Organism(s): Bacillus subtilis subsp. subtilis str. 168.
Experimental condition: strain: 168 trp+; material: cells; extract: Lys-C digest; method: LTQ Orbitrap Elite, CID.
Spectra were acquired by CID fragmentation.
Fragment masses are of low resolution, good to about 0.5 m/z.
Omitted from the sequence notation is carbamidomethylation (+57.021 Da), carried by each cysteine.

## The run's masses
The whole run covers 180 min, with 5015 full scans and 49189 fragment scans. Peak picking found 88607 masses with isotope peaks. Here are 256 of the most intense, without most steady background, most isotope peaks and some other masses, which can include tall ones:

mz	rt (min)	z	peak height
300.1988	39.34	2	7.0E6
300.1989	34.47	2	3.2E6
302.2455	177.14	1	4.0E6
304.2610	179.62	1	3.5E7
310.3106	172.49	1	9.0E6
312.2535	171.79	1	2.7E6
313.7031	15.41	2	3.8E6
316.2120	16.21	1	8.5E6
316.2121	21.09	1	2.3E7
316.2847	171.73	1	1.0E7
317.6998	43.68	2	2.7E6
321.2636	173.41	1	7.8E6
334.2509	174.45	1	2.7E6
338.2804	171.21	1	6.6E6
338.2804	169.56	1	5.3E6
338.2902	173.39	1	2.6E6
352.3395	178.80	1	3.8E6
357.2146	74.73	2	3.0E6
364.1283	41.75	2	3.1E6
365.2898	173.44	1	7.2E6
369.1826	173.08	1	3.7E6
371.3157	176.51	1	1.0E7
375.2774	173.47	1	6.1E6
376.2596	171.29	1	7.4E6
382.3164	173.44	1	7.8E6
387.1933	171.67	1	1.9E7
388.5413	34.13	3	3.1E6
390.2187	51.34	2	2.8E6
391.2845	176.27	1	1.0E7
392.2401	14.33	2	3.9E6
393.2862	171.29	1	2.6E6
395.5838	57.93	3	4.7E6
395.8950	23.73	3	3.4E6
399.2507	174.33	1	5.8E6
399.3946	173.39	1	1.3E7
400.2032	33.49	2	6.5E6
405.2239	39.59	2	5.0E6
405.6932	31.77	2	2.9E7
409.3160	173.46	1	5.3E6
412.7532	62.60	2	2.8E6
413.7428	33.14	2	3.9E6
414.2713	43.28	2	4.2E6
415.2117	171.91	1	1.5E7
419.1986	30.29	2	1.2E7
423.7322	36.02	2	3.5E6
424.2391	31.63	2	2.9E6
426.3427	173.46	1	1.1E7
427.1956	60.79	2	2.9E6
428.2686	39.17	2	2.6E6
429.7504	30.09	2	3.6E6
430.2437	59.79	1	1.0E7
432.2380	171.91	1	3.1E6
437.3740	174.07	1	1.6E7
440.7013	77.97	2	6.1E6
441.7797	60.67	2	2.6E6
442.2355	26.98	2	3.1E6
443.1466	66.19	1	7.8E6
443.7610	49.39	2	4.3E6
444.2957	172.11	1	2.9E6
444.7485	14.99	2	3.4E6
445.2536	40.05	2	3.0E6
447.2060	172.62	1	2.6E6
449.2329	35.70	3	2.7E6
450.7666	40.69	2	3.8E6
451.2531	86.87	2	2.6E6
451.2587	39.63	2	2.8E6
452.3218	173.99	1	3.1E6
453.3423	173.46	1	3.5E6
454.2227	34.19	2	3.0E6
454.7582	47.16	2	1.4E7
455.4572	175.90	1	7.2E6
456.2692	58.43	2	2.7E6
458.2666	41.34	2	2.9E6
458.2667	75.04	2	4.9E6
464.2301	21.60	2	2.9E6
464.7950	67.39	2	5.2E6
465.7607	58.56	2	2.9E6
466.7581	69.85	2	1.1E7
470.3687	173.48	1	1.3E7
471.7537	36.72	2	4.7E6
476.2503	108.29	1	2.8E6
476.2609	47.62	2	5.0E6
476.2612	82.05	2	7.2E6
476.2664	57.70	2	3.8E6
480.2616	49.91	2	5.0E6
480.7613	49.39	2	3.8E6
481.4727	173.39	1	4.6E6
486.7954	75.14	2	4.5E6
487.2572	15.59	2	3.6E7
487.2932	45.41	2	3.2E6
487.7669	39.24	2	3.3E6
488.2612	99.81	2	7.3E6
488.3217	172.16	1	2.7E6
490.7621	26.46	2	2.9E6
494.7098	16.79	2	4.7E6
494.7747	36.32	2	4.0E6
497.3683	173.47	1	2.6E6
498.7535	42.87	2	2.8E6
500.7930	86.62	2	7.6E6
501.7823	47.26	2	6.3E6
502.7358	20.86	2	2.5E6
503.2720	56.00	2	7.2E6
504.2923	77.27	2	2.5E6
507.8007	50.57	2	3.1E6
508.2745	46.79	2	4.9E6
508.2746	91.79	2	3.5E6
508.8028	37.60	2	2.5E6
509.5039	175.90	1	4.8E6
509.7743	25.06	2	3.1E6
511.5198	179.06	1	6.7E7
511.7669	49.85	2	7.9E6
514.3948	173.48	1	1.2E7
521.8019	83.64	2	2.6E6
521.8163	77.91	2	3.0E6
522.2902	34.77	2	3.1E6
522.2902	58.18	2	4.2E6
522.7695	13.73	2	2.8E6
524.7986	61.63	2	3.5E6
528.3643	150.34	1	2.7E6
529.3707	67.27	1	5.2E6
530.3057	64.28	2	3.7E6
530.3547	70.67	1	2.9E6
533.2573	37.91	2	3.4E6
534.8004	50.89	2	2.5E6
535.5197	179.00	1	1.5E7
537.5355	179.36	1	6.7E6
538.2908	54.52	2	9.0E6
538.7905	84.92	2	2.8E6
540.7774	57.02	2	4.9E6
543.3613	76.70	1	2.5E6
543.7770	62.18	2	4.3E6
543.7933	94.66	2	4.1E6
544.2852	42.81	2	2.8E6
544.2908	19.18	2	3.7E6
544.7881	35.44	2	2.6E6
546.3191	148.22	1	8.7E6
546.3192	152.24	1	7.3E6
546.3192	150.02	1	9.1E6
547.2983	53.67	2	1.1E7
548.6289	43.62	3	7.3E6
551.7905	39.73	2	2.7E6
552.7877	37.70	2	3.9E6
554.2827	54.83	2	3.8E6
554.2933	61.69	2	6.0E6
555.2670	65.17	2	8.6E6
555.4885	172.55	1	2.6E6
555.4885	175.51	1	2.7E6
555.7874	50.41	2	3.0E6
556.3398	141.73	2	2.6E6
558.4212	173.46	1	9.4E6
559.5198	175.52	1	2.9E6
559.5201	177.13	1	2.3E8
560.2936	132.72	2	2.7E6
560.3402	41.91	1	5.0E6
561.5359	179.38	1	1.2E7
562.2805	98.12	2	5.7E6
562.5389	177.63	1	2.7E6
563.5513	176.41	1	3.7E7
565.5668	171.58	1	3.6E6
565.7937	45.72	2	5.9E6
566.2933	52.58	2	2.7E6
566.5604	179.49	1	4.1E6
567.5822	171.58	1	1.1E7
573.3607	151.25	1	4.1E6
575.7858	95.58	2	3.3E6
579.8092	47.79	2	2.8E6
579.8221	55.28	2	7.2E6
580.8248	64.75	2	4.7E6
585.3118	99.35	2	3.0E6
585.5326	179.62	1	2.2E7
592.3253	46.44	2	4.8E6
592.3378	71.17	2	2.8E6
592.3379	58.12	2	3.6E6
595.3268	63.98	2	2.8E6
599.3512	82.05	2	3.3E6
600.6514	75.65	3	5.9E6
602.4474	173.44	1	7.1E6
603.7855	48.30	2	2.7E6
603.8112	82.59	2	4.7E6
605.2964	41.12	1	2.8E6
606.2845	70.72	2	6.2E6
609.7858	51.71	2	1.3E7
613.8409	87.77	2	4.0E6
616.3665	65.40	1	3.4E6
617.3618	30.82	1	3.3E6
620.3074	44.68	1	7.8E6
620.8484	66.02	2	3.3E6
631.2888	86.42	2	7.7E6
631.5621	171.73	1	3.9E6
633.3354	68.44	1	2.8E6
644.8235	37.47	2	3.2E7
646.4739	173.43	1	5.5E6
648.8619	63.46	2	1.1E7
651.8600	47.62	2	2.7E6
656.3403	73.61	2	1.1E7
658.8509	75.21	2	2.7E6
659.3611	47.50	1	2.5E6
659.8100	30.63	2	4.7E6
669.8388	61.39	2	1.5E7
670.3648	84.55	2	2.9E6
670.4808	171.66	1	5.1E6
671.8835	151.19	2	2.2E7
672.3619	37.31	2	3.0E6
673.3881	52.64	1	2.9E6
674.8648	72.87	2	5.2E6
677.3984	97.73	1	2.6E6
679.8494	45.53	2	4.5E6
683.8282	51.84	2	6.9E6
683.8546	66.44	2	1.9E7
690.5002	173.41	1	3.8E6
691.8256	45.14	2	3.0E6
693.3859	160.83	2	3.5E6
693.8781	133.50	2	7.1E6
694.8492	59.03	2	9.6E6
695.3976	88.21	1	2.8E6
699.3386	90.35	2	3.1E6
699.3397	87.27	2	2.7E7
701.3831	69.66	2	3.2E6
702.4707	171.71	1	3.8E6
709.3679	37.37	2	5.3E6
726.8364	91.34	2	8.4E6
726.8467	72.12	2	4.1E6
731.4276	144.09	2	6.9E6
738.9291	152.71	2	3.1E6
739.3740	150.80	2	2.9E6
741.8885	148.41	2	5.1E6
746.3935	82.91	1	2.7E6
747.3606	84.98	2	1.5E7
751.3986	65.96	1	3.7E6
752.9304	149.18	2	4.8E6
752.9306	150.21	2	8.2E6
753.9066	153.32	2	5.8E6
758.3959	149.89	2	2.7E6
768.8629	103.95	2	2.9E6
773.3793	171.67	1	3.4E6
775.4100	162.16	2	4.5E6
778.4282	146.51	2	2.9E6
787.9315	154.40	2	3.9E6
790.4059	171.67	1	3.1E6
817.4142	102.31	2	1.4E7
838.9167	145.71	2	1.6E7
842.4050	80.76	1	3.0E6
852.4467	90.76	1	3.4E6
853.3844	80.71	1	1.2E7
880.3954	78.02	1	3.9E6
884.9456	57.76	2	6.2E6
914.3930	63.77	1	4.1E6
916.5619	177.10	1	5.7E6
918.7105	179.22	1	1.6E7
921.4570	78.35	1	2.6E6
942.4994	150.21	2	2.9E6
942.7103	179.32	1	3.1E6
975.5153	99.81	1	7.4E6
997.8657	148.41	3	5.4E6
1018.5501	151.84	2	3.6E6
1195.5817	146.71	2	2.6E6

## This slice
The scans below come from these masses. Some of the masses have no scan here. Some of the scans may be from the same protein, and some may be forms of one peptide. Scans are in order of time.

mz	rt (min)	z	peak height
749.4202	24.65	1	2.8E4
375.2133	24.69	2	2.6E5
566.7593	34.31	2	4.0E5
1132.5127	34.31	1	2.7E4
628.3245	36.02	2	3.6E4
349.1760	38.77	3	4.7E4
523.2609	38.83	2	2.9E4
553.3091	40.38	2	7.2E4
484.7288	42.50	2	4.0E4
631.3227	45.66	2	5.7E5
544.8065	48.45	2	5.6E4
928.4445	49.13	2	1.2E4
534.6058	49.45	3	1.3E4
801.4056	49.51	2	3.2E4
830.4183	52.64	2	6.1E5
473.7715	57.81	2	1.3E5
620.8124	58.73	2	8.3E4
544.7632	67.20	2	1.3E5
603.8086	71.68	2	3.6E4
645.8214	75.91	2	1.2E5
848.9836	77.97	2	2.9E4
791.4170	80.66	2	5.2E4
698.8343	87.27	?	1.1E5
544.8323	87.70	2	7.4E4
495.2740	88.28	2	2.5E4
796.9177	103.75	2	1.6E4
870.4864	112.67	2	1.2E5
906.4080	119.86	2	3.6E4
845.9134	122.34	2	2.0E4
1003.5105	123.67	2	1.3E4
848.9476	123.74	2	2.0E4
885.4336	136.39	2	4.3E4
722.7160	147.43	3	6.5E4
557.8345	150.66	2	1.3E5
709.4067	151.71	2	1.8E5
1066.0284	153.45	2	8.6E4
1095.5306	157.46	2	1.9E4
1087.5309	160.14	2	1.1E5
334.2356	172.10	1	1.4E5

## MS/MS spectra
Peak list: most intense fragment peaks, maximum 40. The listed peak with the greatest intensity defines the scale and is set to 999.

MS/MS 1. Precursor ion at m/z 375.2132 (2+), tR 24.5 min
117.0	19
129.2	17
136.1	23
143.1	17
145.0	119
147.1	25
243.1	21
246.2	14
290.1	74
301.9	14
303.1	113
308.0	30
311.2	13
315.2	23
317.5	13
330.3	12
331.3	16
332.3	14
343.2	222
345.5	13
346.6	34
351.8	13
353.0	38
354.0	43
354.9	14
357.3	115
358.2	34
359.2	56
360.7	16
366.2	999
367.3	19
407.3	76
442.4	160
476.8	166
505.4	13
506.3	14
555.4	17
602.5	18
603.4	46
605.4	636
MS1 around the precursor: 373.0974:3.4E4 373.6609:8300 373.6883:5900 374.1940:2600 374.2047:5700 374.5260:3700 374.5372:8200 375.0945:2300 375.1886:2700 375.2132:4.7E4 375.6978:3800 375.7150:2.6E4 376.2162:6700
Interpreted peaks:
136.1 → imm(Y)
145.0 → b(2)
147.1 → y(1)
290.1 → b(3)-H2O
303.1 → y(5) 2+
308.0 → b(3)
343.2 → y(3)
366.2 → prec-H2O 2+
407.3 → b(4)
442.4 → y(4)
603.4 → b(6)
605.4 → y(5)
Potential peptides:
1. GSYVPVK (firm, 99%)

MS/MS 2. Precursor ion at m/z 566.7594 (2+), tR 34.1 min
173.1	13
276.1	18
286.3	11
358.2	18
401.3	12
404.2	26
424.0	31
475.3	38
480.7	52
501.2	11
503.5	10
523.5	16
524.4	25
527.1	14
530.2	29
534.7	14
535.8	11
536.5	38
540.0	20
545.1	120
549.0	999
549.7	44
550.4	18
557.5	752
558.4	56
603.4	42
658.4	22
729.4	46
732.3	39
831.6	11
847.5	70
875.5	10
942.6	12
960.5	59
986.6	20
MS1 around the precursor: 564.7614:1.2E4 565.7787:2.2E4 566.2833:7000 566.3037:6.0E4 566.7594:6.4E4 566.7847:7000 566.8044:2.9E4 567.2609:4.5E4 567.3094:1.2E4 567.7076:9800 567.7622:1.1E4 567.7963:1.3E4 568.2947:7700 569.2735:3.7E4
Interpreted peaks:
173.1 → b(1)
404.2 → y(3)
475.3 → y(4)
480.7 → y(8) 2+
530.2 → b(4)
557.5 → prec-H2O 2+
603.4 → y(5)
658.4 → b(5)
729.4 → b(6)
732.3 → y(6)
847.5 → y(7)
960.5 → y(8)
Potential peptides:
1. (carb)-ELDEQAQEK (good, 90%)

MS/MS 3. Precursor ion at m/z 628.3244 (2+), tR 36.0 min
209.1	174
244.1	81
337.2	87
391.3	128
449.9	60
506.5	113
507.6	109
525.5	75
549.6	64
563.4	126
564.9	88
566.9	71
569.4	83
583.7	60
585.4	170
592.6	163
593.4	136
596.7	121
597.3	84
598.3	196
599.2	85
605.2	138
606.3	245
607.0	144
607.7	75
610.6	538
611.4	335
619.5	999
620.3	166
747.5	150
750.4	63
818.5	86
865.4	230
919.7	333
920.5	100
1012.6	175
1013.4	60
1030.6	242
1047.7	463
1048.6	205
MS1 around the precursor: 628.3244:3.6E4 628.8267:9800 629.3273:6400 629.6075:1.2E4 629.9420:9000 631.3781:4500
Interpreted peaks:
209.1 → b(2)
244.1 → y(2)
337.2 → b(3)
391.3 → y(3)
506.5 → y(4)
605.2 → b(6)-NH3
619.5 → prec-H2O 2+
747.5 → y(6)
750.4 → b(7)
818.5 → y(7)
865.4 → b(8)
919.7 → y(8)
920.5 → y(8) M+1
1012.6 → b(9)
1013.4 → b(9) M+1
1030.6 → y(9)-NH3
1047.7 → y(9)
1048.6 → y(9) M+1
Potential peptides:
1. AHQTALQDFPK (firm, 99%)

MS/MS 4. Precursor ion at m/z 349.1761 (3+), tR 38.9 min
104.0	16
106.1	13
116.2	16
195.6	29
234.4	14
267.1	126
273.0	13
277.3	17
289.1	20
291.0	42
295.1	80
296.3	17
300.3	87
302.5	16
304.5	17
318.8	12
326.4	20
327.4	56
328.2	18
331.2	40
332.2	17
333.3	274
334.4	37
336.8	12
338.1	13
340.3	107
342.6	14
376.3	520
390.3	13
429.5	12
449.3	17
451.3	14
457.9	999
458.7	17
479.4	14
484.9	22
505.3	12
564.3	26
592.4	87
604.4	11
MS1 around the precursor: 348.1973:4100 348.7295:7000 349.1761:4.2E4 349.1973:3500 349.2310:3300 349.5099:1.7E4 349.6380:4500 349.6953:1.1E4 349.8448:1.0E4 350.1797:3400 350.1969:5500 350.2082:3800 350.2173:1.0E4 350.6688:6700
Interpreted peaks:
195.6 → y(3) 2+
267.1 → a(2)
295.1 → b(2)
376.3 → y(6) 2+
457.9 → y(7) 2+
Potential peptides:
1. MYFVDRSK (firm, 99%)

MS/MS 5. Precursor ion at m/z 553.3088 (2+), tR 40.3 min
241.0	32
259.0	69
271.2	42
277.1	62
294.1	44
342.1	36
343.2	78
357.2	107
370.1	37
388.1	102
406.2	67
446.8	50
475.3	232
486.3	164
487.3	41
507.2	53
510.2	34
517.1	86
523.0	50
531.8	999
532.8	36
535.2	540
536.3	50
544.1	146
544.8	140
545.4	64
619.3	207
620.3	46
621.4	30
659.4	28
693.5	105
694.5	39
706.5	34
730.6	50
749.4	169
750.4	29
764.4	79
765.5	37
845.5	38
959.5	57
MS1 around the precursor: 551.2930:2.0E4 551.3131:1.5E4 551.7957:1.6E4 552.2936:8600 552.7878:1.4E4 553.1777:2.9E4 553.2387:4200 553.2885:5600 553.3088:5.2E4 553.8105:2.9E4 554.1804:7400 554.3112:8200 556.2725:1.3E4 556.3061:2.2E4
Interpreted peaks:
271.2 → b(3)
342.1 → b(4)
357.2 → y(3)
446.8 → y(9) 2+
475.3 → y(10) 2+
544.1 → prec-H2O 2+
693.5 → y(6)
694.5 → y(6) M+1
749.4 → b(8)
750.4 → b(8) M+1
764.4 → y(7)
765.5 → y(7) M+1
959.5 → b(10)
Potential peptides:
1. (carb)-LGGAAHAQPIK (good, 85%)
2. anything else (speculative, 15%)

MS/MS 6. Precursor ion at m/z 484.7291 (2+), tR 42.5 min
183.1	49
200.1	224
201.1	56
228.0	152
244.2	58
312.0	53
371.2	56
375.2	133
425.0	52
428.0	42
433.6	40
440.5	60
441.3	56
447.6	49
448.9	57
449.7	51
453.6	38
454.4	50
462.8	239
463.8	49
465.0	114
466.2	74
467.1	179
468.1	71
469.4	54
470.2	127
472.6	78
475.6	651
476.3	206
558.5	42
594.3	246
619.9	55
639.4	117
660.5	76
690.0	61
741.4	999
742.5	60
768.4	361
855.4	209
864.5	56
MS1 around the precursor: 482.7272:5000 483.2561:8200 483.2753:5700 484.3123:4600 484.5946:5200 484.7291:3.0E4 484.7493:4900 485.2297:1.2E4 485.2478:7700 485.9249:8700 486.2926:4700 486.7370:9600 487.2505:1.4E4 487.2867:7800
Interpreted peaks: -
Potential peptides: unidentified

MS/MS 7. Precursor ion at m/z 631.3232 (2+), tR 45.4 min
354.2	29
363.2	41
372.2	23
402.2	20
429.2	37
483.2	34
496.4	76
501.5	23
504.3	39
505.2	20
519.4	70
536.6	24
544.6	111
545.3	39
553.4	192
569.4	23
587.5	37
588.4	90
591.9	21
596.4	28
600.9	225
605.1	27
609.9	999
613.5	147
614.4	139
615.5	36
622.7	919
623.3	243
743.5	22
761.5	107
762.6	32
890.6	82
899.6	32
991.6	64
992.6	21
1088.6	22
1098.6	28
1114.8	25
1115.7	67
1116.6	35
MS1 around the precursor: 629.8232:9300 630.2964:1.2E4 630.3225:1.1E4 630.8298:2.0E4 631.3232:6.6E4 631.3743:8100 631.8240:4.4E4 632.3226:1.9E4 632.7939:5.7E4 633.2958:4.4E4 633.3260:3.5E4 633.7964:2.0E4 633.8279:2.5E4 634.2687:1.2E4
Interpreted peaks:
354.2 → b(3)-H2O
363.2 → y(3)
372.2 → b(3)
496.4 → y(8) 2+
519.4 → y(4)
544.6 → y(9)-H2O 2+
553.4 → y(9) 2+
622.7 → prec-H2O 2+
761.5 → y(6)
762.6 → y(6) M+1
890.6 → y(7)
899.6 → b(7)
991.6 → y(8)
992.6 → y(8) M+1
1088.6 → y(9)-NH3
1098.6 → b(9)-NH3
1115.7 → b(9)
1116.6 → b(9) M+1
Potential peptides:
1. (carb)-LNTEEIRSEK (good, 90%)

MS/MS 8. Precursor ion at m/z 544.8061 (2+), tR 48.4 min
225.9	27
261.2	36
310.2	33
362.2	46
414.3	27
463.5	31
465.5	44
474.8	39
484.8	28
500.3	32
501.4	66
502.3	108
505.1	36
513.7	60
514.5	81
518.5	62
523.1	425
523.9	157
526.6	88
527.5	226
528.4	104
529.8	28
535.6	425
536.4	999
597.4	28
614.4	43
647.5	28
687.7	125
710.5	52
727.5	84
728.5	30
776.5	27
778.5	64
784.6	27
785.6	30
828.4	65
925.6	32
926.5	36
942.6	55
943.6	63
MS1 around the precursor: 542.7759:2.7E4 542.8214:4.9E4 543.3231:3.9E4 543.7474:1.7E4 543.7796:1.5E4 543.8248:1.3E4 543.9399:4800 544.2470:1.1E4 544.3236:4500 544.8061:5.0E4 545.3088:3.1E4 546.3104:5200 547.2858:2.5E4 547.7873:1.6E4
Interpreted peaks:
261.2 → y(2)
362.2 → y(3)
414.3 → a(3)
535.6 → prec-H2O 2+
597.4 → b(5)-NH3
614.4 → b(5)
647.5 → y(6)
710.5 → b(6)-NH3
727.5 → b(6)
728.5 → b(6) M+1
776.5 → y(7)
828.4 → b(7)
925.6 → b(8)-NH3
942.6 → b(8)
Potential peptides:
1. (carb)-RLETALTNK (fair, 75%)
2. anything else (speculative, 25%)

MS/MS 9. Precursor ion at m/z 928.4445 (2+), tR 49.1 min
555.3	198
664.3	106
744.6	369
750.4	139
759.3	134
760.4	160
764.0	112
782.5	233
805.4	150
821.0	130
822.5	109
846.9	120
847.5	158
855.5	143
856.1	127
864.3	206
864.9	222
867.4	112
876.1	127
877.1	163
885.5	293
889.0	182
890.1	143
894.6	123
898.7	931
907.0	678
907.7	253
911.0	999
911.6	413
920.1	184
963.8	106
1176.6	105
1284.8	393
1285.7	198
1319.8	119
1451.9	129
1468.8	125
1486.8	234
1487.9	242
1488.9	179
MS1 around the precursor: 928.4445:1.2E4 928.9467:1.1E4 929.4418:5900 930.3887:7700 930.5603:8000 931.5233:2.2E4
Interpreted peaks:
555.3 → b(4)-NH3
664.3 → y(6)
759.3 → y(7)-H2O
760.4 → y(7)-NH3
805.4 → b(6)-NH3
822.5 → b(6)
855.5 → b(15) 2+
1284.8 → y(12)
1285.7 → y(12) M+1
Potential peptides:
1. (carb)-QREDHIAGEITSAEEK (speculative, 25%)
2. anything else (fair, 75%)

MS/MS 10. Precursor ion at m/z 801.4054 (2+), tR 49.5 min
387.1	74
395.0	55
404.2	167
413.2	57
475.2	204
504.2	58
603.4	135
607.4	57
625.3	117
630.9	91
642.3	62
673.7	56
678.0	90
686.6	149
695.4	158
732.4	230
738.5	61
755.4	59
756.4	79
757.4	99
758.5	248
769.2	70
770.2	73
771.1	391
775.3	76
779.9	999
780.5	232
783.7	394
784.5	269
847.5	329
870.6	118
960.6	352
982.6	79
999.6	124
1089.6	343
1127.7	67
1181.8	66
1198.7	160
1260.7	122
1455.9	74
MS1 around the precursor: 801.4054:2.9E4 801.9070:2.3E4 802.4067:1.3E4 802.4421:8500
Against scan 2, this peptide measures about 469.29 Da heavier. The peaks in common include scan 2's y(3), y(4), y(5), y(6), y(7) and y(8). Shifted by that mass: that scan's b(4) to 999.6 (b(8) here), b(5) to 1127.7 (b(9) here), b(6) to 1198.7 (b(10) here).
Interpreted peaks:
387.1 → y(3)-NH3
404.2 → y(3)
475.2 → y(4)
603.4 → y(5)
625.3 → b(5)-NH3
630.9 → y(10) 2+
686.6 → y(11)-H2O 2+
695.4 → y(11) 2+
732.4 → y(6)
738.5 → b(6)-NH3
755.4 → b(6)
847.5 → y(7)
870.6 → b(7)
960.6 → y(8)
982.6 → b(8)-NH3
999.6 → b(8)
1089.6 → y(9)
1127.7 → b(9)
1181.8 → b(10)-NH3
1198.7 → b(10)
1260.7 → y(10)
1455.9 → b(12)
Potential peptides:
1. VIEK(carb)ELDEQAQEK (good, 90%)

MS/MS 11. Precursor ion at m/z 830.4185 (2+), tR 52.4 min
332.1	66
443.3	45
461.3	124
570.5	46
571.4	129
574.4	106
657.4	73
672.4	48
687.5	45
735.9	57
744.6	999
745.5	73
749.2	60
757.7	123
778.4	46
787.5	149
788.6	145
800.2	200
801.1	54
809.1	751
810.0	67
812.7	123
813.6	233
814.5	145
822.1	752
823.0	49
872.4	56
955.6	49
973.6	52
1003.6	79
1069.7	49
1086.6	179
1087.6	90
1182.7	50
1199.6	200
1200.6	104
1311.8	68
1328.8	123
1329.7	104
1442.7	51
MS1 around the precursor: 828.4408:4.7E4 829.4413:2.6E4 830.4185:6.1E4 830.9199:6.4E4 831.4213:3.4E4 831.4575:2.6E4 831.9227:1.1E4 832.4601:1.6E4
Interpreted peaks:
332.1 → y(3)
443.3 → y(4)-H2O
461.3 → y(4)
574.4 → y(5)
657.4 → b(5)
687.5 → y(6)
744.6 → y(13) 2+
757.7 → b(13) 2+
872.4 → b(7)
955.6 → b(8)-H2O
973.6 → b(8)
1003.6 → y(9)
1069.7 → b(9)-NH3
1086.6 → b(9)
1087.6 → b(9) M+1
1182.7 → b(10)-NH3
1199.6 → b(10)
1200.6 → b(10) M+1
1311.8 → b(11)-NH3
1328.8 → b(11)
1329.7 → b(11) M+1
1442.7 → b(12)
Potential peptides:
1. (carb)-EARQESQTLIENAK (fair, 80%)
2. anything else (speculative, 20%)

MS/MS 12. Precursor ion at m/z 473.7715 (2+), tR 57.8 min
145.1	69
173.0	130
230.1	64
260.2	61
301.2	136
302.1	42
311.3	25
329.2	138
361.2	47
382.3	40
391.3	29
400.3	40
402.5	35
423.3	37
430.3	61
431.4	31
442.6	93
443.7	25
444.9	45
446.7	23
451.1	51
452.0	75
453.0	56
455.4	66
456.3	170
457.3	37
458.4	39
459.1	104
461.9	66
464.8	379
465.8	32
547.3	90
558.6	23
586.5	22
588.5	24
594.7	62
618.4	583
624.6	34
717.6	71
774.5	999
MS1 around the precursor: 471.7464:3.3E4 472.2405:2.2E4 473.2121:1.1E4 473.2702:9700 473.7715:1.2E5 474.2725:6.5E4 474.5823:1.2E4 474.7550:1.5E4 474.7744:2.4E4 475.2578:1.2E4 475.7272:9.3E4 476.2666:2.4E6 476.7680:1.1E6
Interpreted peaks:
145.1 → a(2)
173.0 → b(2)
230.1 → b(3)
260.2 → y(2)
301.2 → a(4) or y(5)-H2O 2+
311.3 → b(4)-H2O
329.2 → b(4)
361.2 → y(3)
382.3 → b(5)-H2O
400.3 → b(5)
423.3 → y(8) 2+
464.8 → prec-H2O 2+
547.3 → y(4)
618.4 → y(5)
717.6 → y(6)
774.5 → y(7)
Potential peptides:
1. TAGVAWTIK (firm, 99%)

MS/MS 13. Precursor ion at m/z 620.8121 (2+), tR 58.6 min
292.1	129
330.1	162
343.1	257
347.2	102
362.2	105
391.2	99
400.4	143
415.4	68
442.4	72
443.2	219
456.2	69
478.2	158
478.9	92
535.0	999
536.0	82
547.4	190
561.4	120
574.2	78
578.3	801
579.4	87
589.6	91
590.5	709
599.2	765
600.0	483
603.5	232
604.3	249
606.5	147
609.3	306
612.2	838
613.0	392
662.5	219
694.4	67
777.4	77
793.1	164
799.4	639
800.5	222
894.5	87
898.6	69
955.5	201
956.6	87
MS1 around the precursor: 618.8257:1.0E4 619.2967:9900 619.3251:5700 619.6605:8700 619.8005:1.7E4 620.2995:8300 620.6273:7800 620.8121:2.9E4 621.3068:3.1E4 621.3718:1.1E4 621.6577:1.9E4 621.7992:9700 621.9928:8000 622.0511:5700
Interpreted peaks:
343.1 → b(3)
347.2 → y(3)
400.4 → y(7) 2+
442.4 → b(4)
478.2 → y(9) 2+
535.0 → y(10) 2+
547.4 → y(5)
579.4 → b(5)
612.2 → prec-H2O 2+
662.5 → y(6)
694.4 → b(6)
799.4 → y(7)
800.5 → y(7) M+1
894.5 → b(8)
898.6 → y(8)
955.5 → y(9)
956.6 → y(9) M+1
Potential peptides:
1. (carb)-ELGVHDAESLK (good, 85%)
2. anything else (speculative, 15%)

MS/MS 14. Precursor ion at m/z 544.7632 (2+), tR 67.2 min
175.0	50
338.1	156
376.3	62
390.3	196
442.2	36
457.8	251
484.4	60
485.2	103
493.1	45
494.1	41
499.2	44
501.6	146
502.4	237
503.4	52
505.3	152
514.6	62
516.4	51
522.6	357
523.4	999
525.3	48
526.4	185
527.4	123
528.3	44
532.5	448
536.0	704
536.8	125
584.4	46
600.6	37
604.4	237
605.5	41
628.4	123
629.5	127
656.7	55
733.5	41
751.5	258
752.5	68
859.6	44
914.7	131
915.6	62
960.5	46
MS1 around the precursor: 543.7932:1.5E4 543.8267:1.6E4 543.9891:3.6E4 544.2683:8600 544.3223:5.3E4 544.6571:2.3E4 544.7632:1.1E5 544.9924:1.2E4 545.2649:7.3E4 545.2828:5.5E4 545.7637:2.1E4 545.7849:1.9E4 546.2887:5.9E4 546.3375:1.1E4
Against scan 4, this peptide measures about 43.01 Da heavier. The peaks in common include that scan's y(6) 2+ and y(7) 2+. Shifted by that mass: scan 4's b(2) to 338.1.
Interpreted peaks:
338.1 → b(2)
376.3 → y(6) 2+
390.3 → y(3)
457.8 → y(7) 2+
485.2 → b(3)
505.3 → y(4)
536.0 → prec-H2O 2+
584.4 → b(4)
604.4 → y(5)
605.5 → y(5) M+1
733.5 → y(6)-H2O
751.5 → y(6)
752.5 → y(6) M+1
914.7 → y(7)
915.6 → y(7) M+1
Potential peptides:
1. (carb)-MYFVDRSK (good, 85%)
2. anything else (speculative, 15%)

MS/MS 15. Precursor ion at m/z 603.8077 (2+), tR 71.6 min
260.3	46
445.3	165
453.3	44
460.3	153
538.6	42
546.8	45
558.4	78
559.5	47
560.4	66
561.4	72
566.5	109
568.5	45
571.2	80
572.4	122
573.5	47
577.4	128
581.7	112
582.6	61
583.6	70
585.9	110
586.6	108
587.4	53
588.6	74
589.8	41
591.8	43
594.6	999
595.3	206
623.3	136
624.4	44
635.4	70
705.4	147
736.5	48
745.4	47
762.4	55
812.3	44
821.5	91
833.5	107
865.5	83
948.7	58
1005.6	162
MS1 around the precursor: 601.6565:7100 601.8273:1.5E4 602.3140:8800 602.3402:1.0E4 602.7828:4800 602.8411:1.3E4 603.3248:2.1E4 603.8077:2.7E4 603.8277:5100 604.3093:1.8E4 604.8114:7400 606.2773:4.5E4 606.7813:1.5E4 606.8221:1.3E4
Interpreted peaks:
260.3 → y(2)
445.3 → y(4)
558.4 → y(5)
560.4 → y(10) 2+
594.6 → prec-H2O 2+
705.4 → y(6)
745.4 → b(7)-NH3
762.4 → b(7)
833.5 → y(7)
1005.6 → y(9)
Potential peptides:
1. SNGDQFINALK (firm, 99%)

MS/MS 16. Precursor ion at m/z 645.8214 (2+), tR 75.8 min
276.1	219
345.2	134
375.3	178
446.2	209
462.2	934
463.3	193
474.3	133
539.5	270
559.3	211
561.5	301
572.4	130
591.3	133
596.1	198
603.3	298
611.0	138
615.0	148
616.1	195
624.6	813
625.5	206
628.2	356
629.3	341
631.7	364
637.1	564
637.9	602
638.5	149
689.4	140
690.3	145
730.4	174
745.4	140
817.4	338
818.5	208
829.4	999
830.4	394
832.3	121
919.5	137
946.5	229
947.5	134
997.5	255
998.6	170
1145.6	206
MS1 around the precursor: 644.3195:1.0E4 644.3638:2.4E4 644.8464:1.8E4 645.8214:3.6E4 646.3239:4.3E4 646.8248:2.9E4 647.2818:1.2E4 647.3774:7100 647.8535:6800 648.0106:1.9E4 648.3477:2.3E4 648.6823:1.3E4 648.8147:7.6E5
Interpreted peaks:
276.1 → y(2)
345.2 → b(3)
375.3 → y(3)
446.2 → a(4)
462.2 → y(4)
463.3 → y(4) M+1
539.5 → y(9) 2+
561.5 → y(5)
637.1 → prec-H2O 2+
689.4 → y(6)
730.4 → b(6)
817.4 → y(7)
818.5 → y(7) M+1
829.4 → b(7)
830.4 → b(7) M+1
946.5 → y(8)
947.5 → y(8) M+1
997.5 → b(9)-H2O
998.6 → b(9)-H2O M+1
Potential peptides:
1. (carb)-GLMEQQVSVEK (fair, 80%)
2. anything else (speculative, 20%)

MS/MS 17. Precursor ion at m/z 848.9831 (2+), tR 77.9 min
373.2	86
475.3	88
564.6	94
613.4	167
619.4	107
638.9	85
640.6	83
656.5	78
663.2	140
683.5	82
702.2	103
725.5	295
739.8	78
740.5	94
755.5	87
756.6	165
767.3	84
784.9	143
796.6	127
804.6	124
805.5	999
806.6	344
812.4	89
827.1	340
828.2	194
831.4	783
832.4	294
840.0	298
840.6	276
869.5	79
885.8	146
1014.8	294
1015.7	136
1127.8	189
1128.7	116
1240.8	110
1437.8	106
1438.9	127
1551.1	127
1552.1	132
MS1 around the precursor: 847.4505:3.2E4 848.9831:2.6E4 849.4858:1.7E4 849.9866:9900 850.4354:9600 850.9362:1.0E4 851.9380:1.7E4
Interpreted peaks:
564.6 → y(9) 2+
663.2 → b(11) 2+
683.5 → b(6)
756.6 → y(6)
784.9 → y(13) 2+
812.4 → b(7)
840.0 → prec-H2O 2+
885.8 → y(7)
1014.8 → y(8)
1015.7 → y(8) M+1
1127.8 → y(9)
1128.7 → y(9) M+1
1240.8 → y(10)
1437.8 → b(12)
1551.1 → b(13)
1552.1 → b(13) M+1
Potential peptides:
1. EAQQLIEEQRVLLK (firm, 99%)

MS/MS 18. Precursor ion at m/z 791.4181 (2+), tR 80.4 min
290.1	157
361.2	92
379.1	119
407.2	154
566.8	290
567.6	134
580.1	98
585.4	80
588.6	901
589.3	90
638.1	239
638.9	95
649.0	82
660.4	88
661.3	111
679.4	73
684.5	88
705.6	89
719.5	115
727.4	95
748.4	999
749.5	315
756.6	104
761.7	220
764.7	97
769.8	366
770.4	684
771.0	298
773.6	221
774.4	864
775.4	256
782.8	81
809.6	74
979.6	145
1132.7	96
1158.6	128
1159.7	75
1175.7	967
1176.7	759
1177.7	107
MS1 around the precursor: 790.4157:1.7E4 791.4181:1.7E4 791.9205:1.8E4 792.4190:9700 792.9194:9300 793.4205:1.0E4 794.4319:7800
Interpreted peaks:
290.1 → b(3)-H2O
379.1 → a(4)
407.2 → b(4)
585.4 → b(6)-H2O
588.6 → y(10) 2+
638.1 → y(11) 2+
661.3 → y(6)-H2O
679.4 → y(6)
719.5 → y(12) 2+
774.4 → b(7)
775.4 → b(7) M+1
979.6 → y(8)
1158.6 → y(10)-NH3
1159.7 → y(10)-NH3 M+1
1175.7 → y(10)
1176.7 → y(10) M+1
Potential peptides:
1. GSYVPVK(carb)ETVQGFK (speculative, 30%)
2. anything else (fair, 70%)

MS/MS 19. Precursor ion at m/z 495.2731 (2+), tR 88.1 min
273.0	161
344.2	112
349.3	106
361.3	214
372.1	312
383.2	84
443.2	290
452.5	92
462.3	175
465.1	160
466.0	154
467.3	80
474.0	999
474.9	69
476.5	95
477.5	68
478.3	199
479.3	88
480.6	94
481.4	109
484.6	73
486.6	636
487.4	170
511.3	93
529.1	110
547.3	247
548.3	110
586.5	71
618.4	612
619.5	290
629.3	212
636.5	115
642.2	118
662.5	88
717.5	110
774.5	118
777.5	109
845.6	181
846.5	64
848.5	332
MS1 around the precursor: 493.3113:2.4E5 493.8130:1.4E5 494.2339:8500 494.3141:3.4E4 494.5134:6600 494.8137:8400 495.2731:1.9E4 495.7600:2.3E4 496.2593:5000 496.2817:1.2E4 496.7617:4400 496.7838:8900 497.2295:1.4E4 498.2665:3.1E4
Against scan 12, the neutral mass is about 43.00 Da heavier. Shared peaks include that scan's y(3), y(4), y(5), y(6) and y(7). Moved by the same mass: that scan's b(3) to 273.0, b(4) to 372.1, b(5) to 443.2.
Interpreted peaks:
273.0 → b(3)
344.2 → y(3)-NH3 or a(4)
361.3 → y(3)
372.1 → b(4)
443.2 → b(5)
486.6 → prec-H2O 2+
547.3 → y(4)
548.3 → y(4) M+1
618.4 → y(5)
619.5 → y(5) M+1
629.3 → b(6)
717.5 → y(6)
774.5 → y(7)
Potential peptides:
1. (carb)-TAGVAWTIK (good, 90%)

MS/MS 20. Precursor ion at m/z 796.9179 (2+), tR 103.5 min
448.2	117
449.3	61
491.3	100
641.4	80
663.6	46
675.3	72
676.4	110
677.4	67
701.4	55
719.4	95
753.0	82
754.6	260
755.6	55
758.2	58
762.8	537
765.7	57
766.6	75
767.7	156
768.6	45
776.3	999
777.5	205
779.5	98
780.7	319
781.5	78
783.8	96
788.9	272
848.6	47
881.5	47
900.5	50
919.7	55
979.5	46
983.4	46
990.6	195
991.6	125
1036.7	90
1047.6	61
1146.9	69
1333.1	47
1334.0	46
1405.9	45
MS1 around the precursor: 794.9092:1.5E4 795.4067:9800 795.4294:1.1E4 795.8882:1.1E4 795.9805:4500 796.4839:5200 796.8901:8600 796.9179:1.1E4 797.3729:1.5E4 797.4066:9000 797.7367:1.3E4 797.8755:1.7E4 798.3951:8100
Interpreted peaks: -
Potential peptides: no reliable match

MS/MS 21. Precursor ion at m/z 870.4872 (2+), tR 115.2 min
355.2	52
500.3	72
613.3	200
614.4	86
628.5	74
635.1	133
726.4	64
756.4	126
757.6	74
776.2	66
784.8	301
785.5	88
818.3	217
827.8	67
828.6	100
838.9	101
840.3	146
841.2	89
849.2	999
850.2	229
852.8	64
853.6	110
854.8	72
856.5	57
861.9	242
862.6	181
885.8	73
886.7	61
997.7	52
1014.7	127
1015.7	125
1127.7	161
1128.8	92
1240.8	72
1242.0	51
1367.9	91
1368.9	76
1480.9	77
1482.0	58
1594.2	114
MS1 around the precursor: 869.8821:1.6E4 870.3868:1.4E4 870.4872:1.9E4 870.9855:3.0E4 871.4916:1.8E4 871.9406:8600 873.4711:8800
Compared with scan 17, this peptide measures about 43.01 Da heavier. Shared peaks include scan 17's y(6), y(7), y(8), y(9) and y(13) 2+. Moved by the same mass: that scan's b(6) to 726.4, b(12) to 1480.9.
Interpreted peaks:
355.2 → b(3)-NH3
500.3 → b(4)
613.3 → b(5)
614.4 → b(5) M+1
628.5 → y(5)
635.1 → b(10) 2+
726.4 → b(6)
756.4 → y(6)
757.6 → y(6) M+1
784.8 → y(13) 2+
885.8 → y(7)
997.7 → y(8)-NH3
1014.7 → y(8)
1127.7 → y(9)
1128.8 → y(9) M+1
1367.9 → b(11)
1480.9 → b(12)
1482.0 → b(12) M+1
Potential peptides:
1. (carb)-EAQQLIEEQRVLLK (good, 85%)
2. anything else (speculative, 15%)

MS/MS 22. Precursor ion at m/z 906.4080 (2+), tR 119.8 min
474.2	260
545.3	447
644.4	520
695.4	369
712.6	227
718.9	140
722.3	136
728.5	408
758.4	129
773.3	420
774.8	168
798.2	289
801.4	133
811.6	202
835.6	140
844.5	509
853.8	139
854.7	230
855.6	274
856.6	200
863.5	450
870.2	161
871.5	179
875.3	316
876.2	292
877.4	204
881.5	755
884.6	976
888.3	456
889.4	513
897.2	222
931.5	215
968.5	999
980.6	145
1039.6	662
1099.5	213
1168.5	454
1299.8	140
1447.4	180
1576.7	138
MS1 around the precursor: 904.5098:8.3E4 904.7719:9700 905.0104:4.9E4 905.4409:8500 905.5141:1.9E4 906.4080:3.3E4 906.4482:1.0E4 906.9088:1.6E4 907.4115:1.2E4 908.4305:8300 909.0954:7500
Interpreted peaks:
474.2 → b(4)
545.3 → b(5)
644.4 → b(6)
695.4 → y(6)
773.3 → b(7)
844.5 → b(8)
881.5 → y(7)
931.5 → b(9)
968.5 → y(8)
1039.6 → y(9)
1099.5 → b(10)-H2O
1168.5 → y(10)
1576.7 → b(14)-H2O
Potential peptides:
1. (carb)-TEAEAVEASWNDTFAK (good, 90%)

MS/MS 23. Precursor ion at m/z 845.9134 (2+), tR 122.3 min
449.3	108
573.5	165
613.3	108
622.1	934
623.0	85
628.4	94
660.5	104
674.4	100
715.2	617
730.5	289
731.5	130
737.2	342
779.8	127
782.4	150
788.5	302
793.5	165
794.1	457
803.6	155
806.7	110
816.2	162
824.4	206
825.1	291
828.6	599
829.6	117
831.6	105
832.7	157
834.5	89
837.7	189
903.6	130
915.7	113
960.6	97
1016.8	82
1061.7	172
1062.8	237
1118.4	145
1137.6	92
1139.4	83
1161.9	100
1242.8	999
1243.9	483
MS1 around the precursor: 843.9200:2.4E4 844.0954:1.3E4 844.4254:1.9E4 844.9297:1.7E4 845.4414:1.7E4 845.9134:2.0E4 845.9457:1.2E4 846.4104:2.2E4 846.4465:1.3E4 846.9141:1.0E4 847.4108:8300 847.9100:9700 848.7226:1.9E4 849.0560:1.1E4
Interpreted peaks:
449.3 → b(3)
573.5 → y(5)
622.1 → y(11) 2+
660.5 → y(6)
715.2 → y(12) 2+
737.2 → b(12) 2+
788.5 → y(7) or b(6)
793.5 → b(13) 2+
903.6 → y(8)
1016.8 → y(9)
1242.8 → y(11)
1243.9 → y(11) M+1
Potential peptides:
1. DFWPELDQSPTRIS (good, 90%)

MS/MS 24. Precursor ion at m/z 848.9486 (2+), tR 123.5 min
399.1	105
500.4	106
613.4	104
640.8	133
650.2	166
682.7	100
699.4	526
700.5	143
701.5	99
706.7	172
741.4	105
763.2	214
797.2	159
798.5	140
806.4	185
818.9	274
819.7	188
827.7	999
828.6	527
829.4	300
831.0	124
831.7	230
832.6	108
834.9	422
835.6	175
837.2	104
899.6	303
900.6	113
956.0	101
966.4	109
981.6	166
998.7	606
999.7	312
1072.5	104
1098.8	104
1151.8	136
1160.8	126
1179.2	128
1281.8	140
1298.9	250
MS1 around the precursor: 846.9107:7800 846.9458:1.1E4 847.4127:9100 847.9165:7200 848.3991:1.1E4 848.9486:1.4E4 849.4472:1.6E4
Interpreted peaks:
500.4 → y(4)
613.4 → y(5)
650.2 → y(12) 2+
699.4 → b(6)
700.5 → b(6) M+1
706.7 → y(13) 2+
741.4 → y(6)
763.2 → y(14) 2+
798.5 → b(7)
828.6 → y(7)
829.4 → y(7) M+1
899.6 → y(8)
900.6 → y(8) M+1
981.6 → y(9)-NH3
998.7 → y(9)
999.7 → y(9) M+1
1281.8 → y(12)-NH3
1298.9 → y(12)
Potential peptides:
1. (carb)-EIISNVVASQIESHK (good, 90%)

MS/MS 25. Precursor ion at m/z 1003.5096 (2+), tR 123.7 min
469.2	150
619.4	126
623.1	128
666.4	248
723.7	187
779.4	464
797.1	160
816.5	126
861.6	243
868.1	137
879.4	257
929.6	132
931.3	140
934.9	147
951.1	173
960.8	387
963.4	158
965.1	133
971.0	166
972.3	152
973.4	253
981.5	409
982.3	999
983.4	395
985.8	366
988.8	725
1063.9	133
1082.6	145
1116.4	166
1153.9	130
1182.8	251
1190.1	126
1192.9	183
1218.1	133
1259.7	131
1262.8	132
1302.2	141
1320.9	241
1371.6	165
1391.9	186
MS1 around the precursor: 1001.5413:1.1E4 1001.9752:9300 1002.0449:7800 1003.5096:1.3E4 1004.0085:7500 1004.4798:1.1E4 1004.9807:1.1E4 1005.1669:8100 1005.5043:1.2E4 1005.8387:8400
Interpreted peaks:
469.2 → b(4)-H2O
666.4 → y(5)
779.4 → y(6)
1063.9 → y(8)
1192.9 → y(9)
1320.9 → y(10)
1391.9 → y(11)
Potential peptides:
1. ELDEQAQEK(carb)LIQDYLK (speculative, 35%)
2. anything else (fair, 65%)

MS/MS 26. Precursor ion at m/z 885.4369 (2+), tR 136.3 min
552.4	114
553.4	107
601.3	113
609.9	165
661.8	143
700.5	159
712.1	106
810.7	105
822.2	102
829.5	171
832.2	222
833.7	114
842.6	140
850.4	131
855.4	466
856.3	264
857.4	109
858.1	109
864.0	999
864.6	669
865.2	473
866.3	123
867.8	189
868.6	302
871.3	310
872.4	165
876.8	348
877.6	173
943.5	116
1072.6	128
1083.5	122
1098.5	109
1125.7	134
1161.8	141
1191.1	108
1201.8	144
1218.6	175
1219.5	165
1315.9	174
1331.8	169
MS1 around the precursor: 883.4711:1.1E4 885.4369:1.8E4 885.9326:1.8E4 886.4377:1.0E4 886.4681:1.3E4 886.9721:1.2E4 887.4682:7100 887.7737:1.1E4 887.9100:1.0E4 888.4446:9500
Interpreted peaks:
552.4 → y(4)
829.5 → b(7)
876.8 → prec-H2O 2+
943.5 → b(8)
1125.7 → y(9)
1201.8 → b(10)-NH3
1218.6 → b(10)
1219.5 → b(10) M+1
1331.8 → b(11)
Potential peptides:
1. (carb)-QAMRDALNQFLYEK (speculative, 30%)
2. anything else (fair, 70%)

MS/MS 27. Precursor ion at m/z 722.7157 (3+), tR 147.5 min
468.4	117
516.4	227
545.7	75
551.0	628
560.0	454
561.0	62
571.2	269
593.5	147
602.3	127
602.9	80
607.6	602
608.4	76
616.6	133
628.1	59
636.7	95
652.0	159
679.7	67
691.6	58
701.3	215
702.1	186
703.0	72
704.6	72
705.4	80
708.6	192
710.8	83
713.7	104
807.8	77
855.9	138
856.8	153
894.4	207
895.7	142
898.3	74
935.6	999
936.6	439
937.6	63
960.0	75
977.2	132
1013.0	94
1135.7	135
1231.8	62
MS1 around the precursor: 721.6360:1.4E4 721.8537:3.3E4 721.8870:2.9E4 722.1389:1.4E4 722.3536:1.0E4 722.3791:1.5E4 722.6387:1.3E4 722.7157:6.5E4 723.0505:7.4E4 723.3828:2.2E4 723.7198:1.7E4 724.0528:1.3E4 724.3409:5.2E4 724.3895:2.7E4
Interpreted peaks:
468.4 → y(9) 2+
516.4 → b(8) 2+ or y(10)-NH3 2+
551.0 → b(9)-H2O 2+
560.0 → b(9) 2+
607.6 → b(10)-H2O 2+
616.6 → b(10) 2+
628.1 → y(12)-H2O 2+
636.7 → y(12) 2+ or y(6)
705.4 → y(7)-H2O
894.4 → b(7)
895.7 → y(16) 2+
935.6 → y(9)
936.6 → y(9) M+1
1013.0 → y(18) 2+
1135.7 → y(11)
1231.8 → b(10)
Potential peptides:
1. (carb)-VSFFRTIHSIPDSVGVSFK (tentative, 40%)
2. anything else (tentative, 60%)

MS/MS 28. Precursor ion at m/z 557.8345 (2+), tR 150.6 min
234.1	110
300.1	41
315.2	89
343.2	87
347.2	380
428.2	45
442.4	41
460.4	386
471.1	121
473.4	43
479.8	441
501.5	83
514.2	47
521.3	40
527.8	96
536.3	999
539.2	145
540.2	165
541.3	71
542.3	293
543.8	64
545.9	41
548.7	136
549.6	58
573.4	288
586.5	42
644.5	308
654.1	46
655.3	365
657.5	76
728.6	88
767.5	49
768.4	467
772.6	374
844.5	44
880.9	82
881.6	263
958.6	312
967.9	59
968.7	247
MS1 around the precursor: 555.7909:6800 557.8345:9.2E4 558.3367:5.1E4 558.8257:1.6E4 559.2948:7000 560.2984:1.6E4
Interpreted peaks:
234.1 → y(2)
315.2 → a(2)
343.2 → b(2)
347.2 → y(3)
442.4 → y(4)-H2O
460.4 → y(4)
471.1 → b(3)
479.8 → y(8) 2+
514.2 → a(4)
542.3 → b(4)
548.7 → prec-H2O 2+
573.4 → y(5)
644.5 → y(6)
655.3 → b(5)
768.4 → b(6)
772.6 → y(7)
881.6 → b(7)
958.6 → y(8)
968.7 → b(8)
Potential peptides:
1. (carb)-LWQALILSK (good, 90%)

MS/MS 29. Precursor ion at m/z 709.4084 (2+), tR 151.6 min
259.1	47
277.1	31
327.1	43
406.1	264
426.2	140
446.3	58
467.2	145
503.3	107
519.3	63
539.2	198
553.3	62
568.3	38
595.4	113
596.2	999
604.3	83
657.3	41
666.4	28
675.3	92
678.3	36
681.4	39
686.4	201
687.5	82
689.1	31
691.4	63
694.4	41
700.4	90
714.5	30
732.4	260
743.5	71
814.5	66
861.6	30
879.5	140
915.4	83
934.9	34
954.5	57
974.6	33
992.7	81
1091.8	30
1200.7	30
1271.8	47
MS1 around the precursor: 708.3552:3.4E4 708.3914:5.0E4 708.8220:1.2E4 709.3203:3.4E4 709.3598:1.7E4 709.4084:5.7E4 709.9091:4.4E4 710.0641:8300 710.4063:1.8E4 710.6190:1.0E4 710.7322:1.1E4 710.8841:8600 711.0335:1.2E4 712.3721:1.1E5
Interpreted peaks:
327.1 → b(3)
426.2 → b(4)
446.3 → y(4)
503.3 → y(5)
539.2 → b(5)
604.3 → y(6)
657.3 → y(7)-H2O
675.3 → y(7)
686.4 → b(6)
687.5 → b(6) M+1
700.4 → prec-H2O 2+
714.5 → y(8)-H2O
732.4 → y(8)
743.5 → b(7)
814.5 → b(8)
861.6 → y(9)-H2O
879.5 → y(9)
915.4 → b(9)
954.5 → b(10)-H2O
974.6 → y(10)-H2O
992.7 → y(10)
1200.7 → b(12)
1271.8 → b(13)
Potential peptides:
1. (carb)-AVIVIFGATGDLAK (good, 90%)

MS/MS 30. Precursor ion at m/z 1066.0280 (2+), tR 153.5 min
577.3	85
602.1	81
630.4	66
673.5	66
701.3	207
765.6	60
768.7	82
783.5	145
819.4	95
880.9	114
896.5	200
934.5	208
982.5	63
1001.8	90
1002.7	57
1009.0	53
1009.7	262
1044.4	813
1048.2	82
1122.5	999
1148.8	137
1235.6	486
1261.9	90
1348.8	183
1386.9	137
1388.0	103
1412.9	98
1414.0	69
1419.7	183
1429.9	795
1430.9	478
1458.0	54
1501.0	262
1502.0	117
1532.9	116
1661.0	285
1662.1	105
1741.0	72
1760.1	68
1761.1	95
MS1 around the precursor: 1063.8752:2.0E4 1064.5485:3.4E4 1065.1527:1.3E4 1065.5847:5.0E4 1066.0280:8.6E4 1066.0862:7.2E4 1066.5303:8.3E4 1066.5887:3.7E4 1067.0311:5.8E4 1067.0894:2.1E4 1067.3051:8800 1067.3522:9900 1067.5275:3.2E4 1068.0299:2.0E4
Interpreted peaks:
577.3 → y(5)
673.5 → y(6)-NH3
765.6 → b(7)-H2O
783.5 → b(7)
819.4 → y(7)
896.5 → b(8)
934.5 → y(8)
1001.8 → y(18) 2+
1009.7 → b(9)
1122.5 → y(10)
1235.6 → y(11)
1348.8 → y(12)
1419.7 → y(13)
1532.9 → y(14)
1741.0 → b(16)
1761.1 → y(16)
Potential peptides:
1. ELQDIIAILGMDELGEEDK (firm, 99%)

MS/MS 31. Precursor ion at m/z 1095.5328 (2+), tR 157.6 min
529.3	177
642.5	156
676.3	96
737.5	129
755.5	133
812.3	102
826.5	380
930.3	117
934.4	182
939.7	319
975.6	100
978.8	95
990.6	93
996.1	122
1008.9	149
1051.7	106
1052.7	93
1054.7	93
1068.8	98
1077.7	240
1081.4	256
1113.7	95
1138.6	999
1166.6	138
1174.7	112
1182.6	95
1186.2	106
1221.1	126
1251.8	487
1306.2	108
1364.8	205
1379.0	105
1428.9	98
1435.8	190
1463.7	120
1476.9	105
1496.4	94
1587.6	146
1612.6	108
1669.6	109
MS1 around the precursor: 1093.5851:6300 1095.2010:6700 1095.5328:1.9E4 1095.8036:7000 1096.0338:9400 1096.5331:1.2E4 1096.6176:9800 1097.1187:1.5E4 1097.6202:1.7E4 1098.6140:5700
Interpreted peaks:
529.3 → b(4)
642.5 → b(5)
737.5 → b(6)-H2O
755.5 → b(6)
826.5 → b(7)
934.4 → y(8)
939.7 → b(8)
1081.4 → y(9)
1138.6 → y(10)
1251.8 → y(11)
1364.8 → y(12)
1435.8 → y(13)
Potential peptides:
1. (carb)-ELQDIIAILGM(ox)DELGEEDK (tentative, 40%)
2. anything else (tentative, 60%)

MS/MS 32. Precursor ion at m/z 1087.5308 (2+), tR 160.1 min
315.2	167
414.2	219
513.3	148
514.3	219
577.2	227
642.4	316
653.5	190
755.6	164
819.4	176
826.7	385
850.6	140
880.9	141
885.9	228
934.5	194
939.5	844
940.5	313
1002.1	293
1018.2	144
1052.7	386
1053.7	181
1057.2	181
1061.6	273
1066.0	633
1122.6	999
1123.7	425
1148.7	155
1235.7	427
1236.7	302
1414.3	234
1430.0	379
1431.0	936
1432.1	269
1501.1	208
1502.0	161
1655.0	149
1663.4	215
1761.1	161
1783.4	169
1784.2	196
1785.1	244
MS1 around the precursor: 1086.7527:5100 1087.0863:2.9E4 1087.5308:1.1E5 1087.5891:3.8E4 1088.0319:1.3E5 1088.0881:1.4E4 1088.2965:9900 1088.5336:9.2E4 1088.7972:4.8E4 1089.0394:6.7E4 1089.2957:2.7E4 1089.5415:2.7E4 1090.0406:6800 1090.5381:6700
Against scan 30, the neutral mass is about 43.01 Da heavier. Recurring here: that scan's y(5), y(7), y(8), y(10), y(11) and y(16). Shifted by that mass: that scan's b(7) to 826.7, b(8) to 939.5, b(9) to 1052.7.
Interpreted peaks:
414.2 → b(3)
577.2 → y(5)
642.4 → b(5)
755.6 → b(6)
819.4 → y(7)
826.7 → b(7)
880.9 → y(16) 2+
934.5 → y(8)
939.5 → b(8)
940.5 → b(8) M+1
1052.7 → b(9)
1053.7 → b(9) M+1
1122.6 → y(10)
1123.7 → y(10) M+1
1235.7 → y(11)
1236.7 → y(11) M+1
1655.0 → b(15)
1761.1 → y(16)
Potential peptides:
1. (carb)-ELQDIIAILGMDELGEEDK (good, 90%)

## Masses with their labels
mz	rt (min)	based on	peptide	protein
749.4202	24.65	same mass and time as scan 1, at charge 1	GSYVPVK	atpD
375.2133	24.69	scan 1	GSYVPVK	atpD
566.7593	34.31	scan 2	(carb)-ELDEQAQEK	atpF
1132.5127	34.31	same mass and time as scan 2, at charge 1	(carb)-ELDEQAQEK	atpF
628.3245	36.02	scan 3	AHQTALQDFPK	yutE
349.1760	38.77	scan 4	MYFVDRSK	yutE
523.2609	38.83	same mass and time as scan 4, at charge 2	MYFVDRSK	yutE
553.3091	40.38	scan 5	(carb)-LGGAAHAQPIK	zwf
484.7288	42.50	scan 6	unlabelled	-
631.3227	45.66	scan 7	(carb)-LNTEEIRSEK	zwf
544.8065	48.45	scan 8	(carb)-RLETALTNK (uncertain)	polX, if the peptide is right
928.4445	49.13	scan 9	(carb)-QREDHIAGEITSAEEK (only a guess)	atpF, if the peptide is right
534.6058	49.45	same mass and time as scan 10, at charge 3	VIEK(carb)ELDEQAQEK	atpF
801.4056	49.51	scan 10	VIEK(carb)ELDEQAQEK	atpF
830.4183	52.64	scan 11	(carb)-EARQESQTLIENAK (uncertain)	atpF, if the peptide is right
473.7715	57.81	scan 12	TAGVAWTIK	ppaX
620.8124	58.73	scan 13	(carb)-ELGVHDAESLK	polX
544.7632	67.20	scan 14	(carb)-MYFVDRSK	yutE
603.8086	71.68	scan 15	SNGDQFINALK	yhdL
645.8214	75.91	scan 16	(carb)-GLMEQQVSVEK (uncertain)	glvA, if the peptide is right
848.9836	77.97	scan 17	EAQQLIEEQRVLLK	atpF
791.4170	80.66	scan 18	GSYVPVK(carb)ETVQGFK (only a guess)	atpD, if the peptide is right
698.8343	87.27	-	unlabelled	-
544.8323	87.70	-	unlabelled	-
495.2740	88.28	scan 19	(carb)-TAGVAWTIK	ppaX
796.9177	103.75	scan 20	unlabelled	-
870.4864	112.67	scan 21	(carb)-EAQQLIEEQRVLLK	atpF
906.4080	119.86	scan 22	(carb)-TEAEAVEASWNDTFAK	glvA
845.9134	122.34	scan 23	DFWPELDQSPTRIS	glvA
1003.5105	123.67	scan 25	ELDEQAQEK(carb)LIQDYLK (only a guess)	atpF, if the peptide is right
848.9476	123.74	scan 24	(carb)-EIISNVVASQIESHK	tsaD
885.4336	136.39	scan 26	(carb)-QAMRDALNQFLYEK (only a guess)	rnjB, if the peptide is right
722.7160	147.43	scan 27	(carb)-VSFFRTIHSIPDSVGVSFK (only a guess)	rnjB, if the peptide is right
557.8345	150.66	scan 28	(carb)-LWQALILSK	glvA
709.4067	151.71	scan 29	(carb)-AVIVIFGATGDLAK	zwf
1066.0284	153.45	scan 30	ELQDIIAILGMDELGEEDK	atpD
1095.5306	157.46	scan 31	(carb)-ELQDIIAILGM(ox)DELGEEDK (only a guess)	atpD, if the peptide is right
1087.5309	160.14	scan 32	(carb)-ELQDIIAILGMDELGEEDK	atpD
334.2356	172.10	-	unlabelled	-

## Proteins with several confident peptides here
- Scans 1, 30 and 32: 2 peptides of ATP synthase subunit beta (atpD, P37809). These scans cover residues 379-397 and 425-431 of its 473 residues. Scans 18 and 31 may belong here too.
- Scans 2, 10, 17 and 21: 3 peptides of ATP synthase subunit b (atpF, P37814). These scans cover residues 63-76 and 145-157 of its 170 residues. Scans 9, 11 and 25 may belong here too.
- Scans 3, 4 and 14: 2 peptides of Putative RNase YutE (yutE, O32126). These scans cover residues 1-8 and 117-127 of its 144 residues.
- Scans 5, 7 and 29: 3 peptides of Glucose-6-phosphate 1-dehydrogenase (zwf, P54547). These scans cover residues 9-22, 257-266 and 393-403 of its 489 residues.
- Scans 22, 23 and 28: 3 peptides of Maltose-6'-phosphate glucosidase (glvA, P54716). These scans cover residues 234-249, 407-415 and 436-449 of its 449 residues. Scan 16 may belong here too.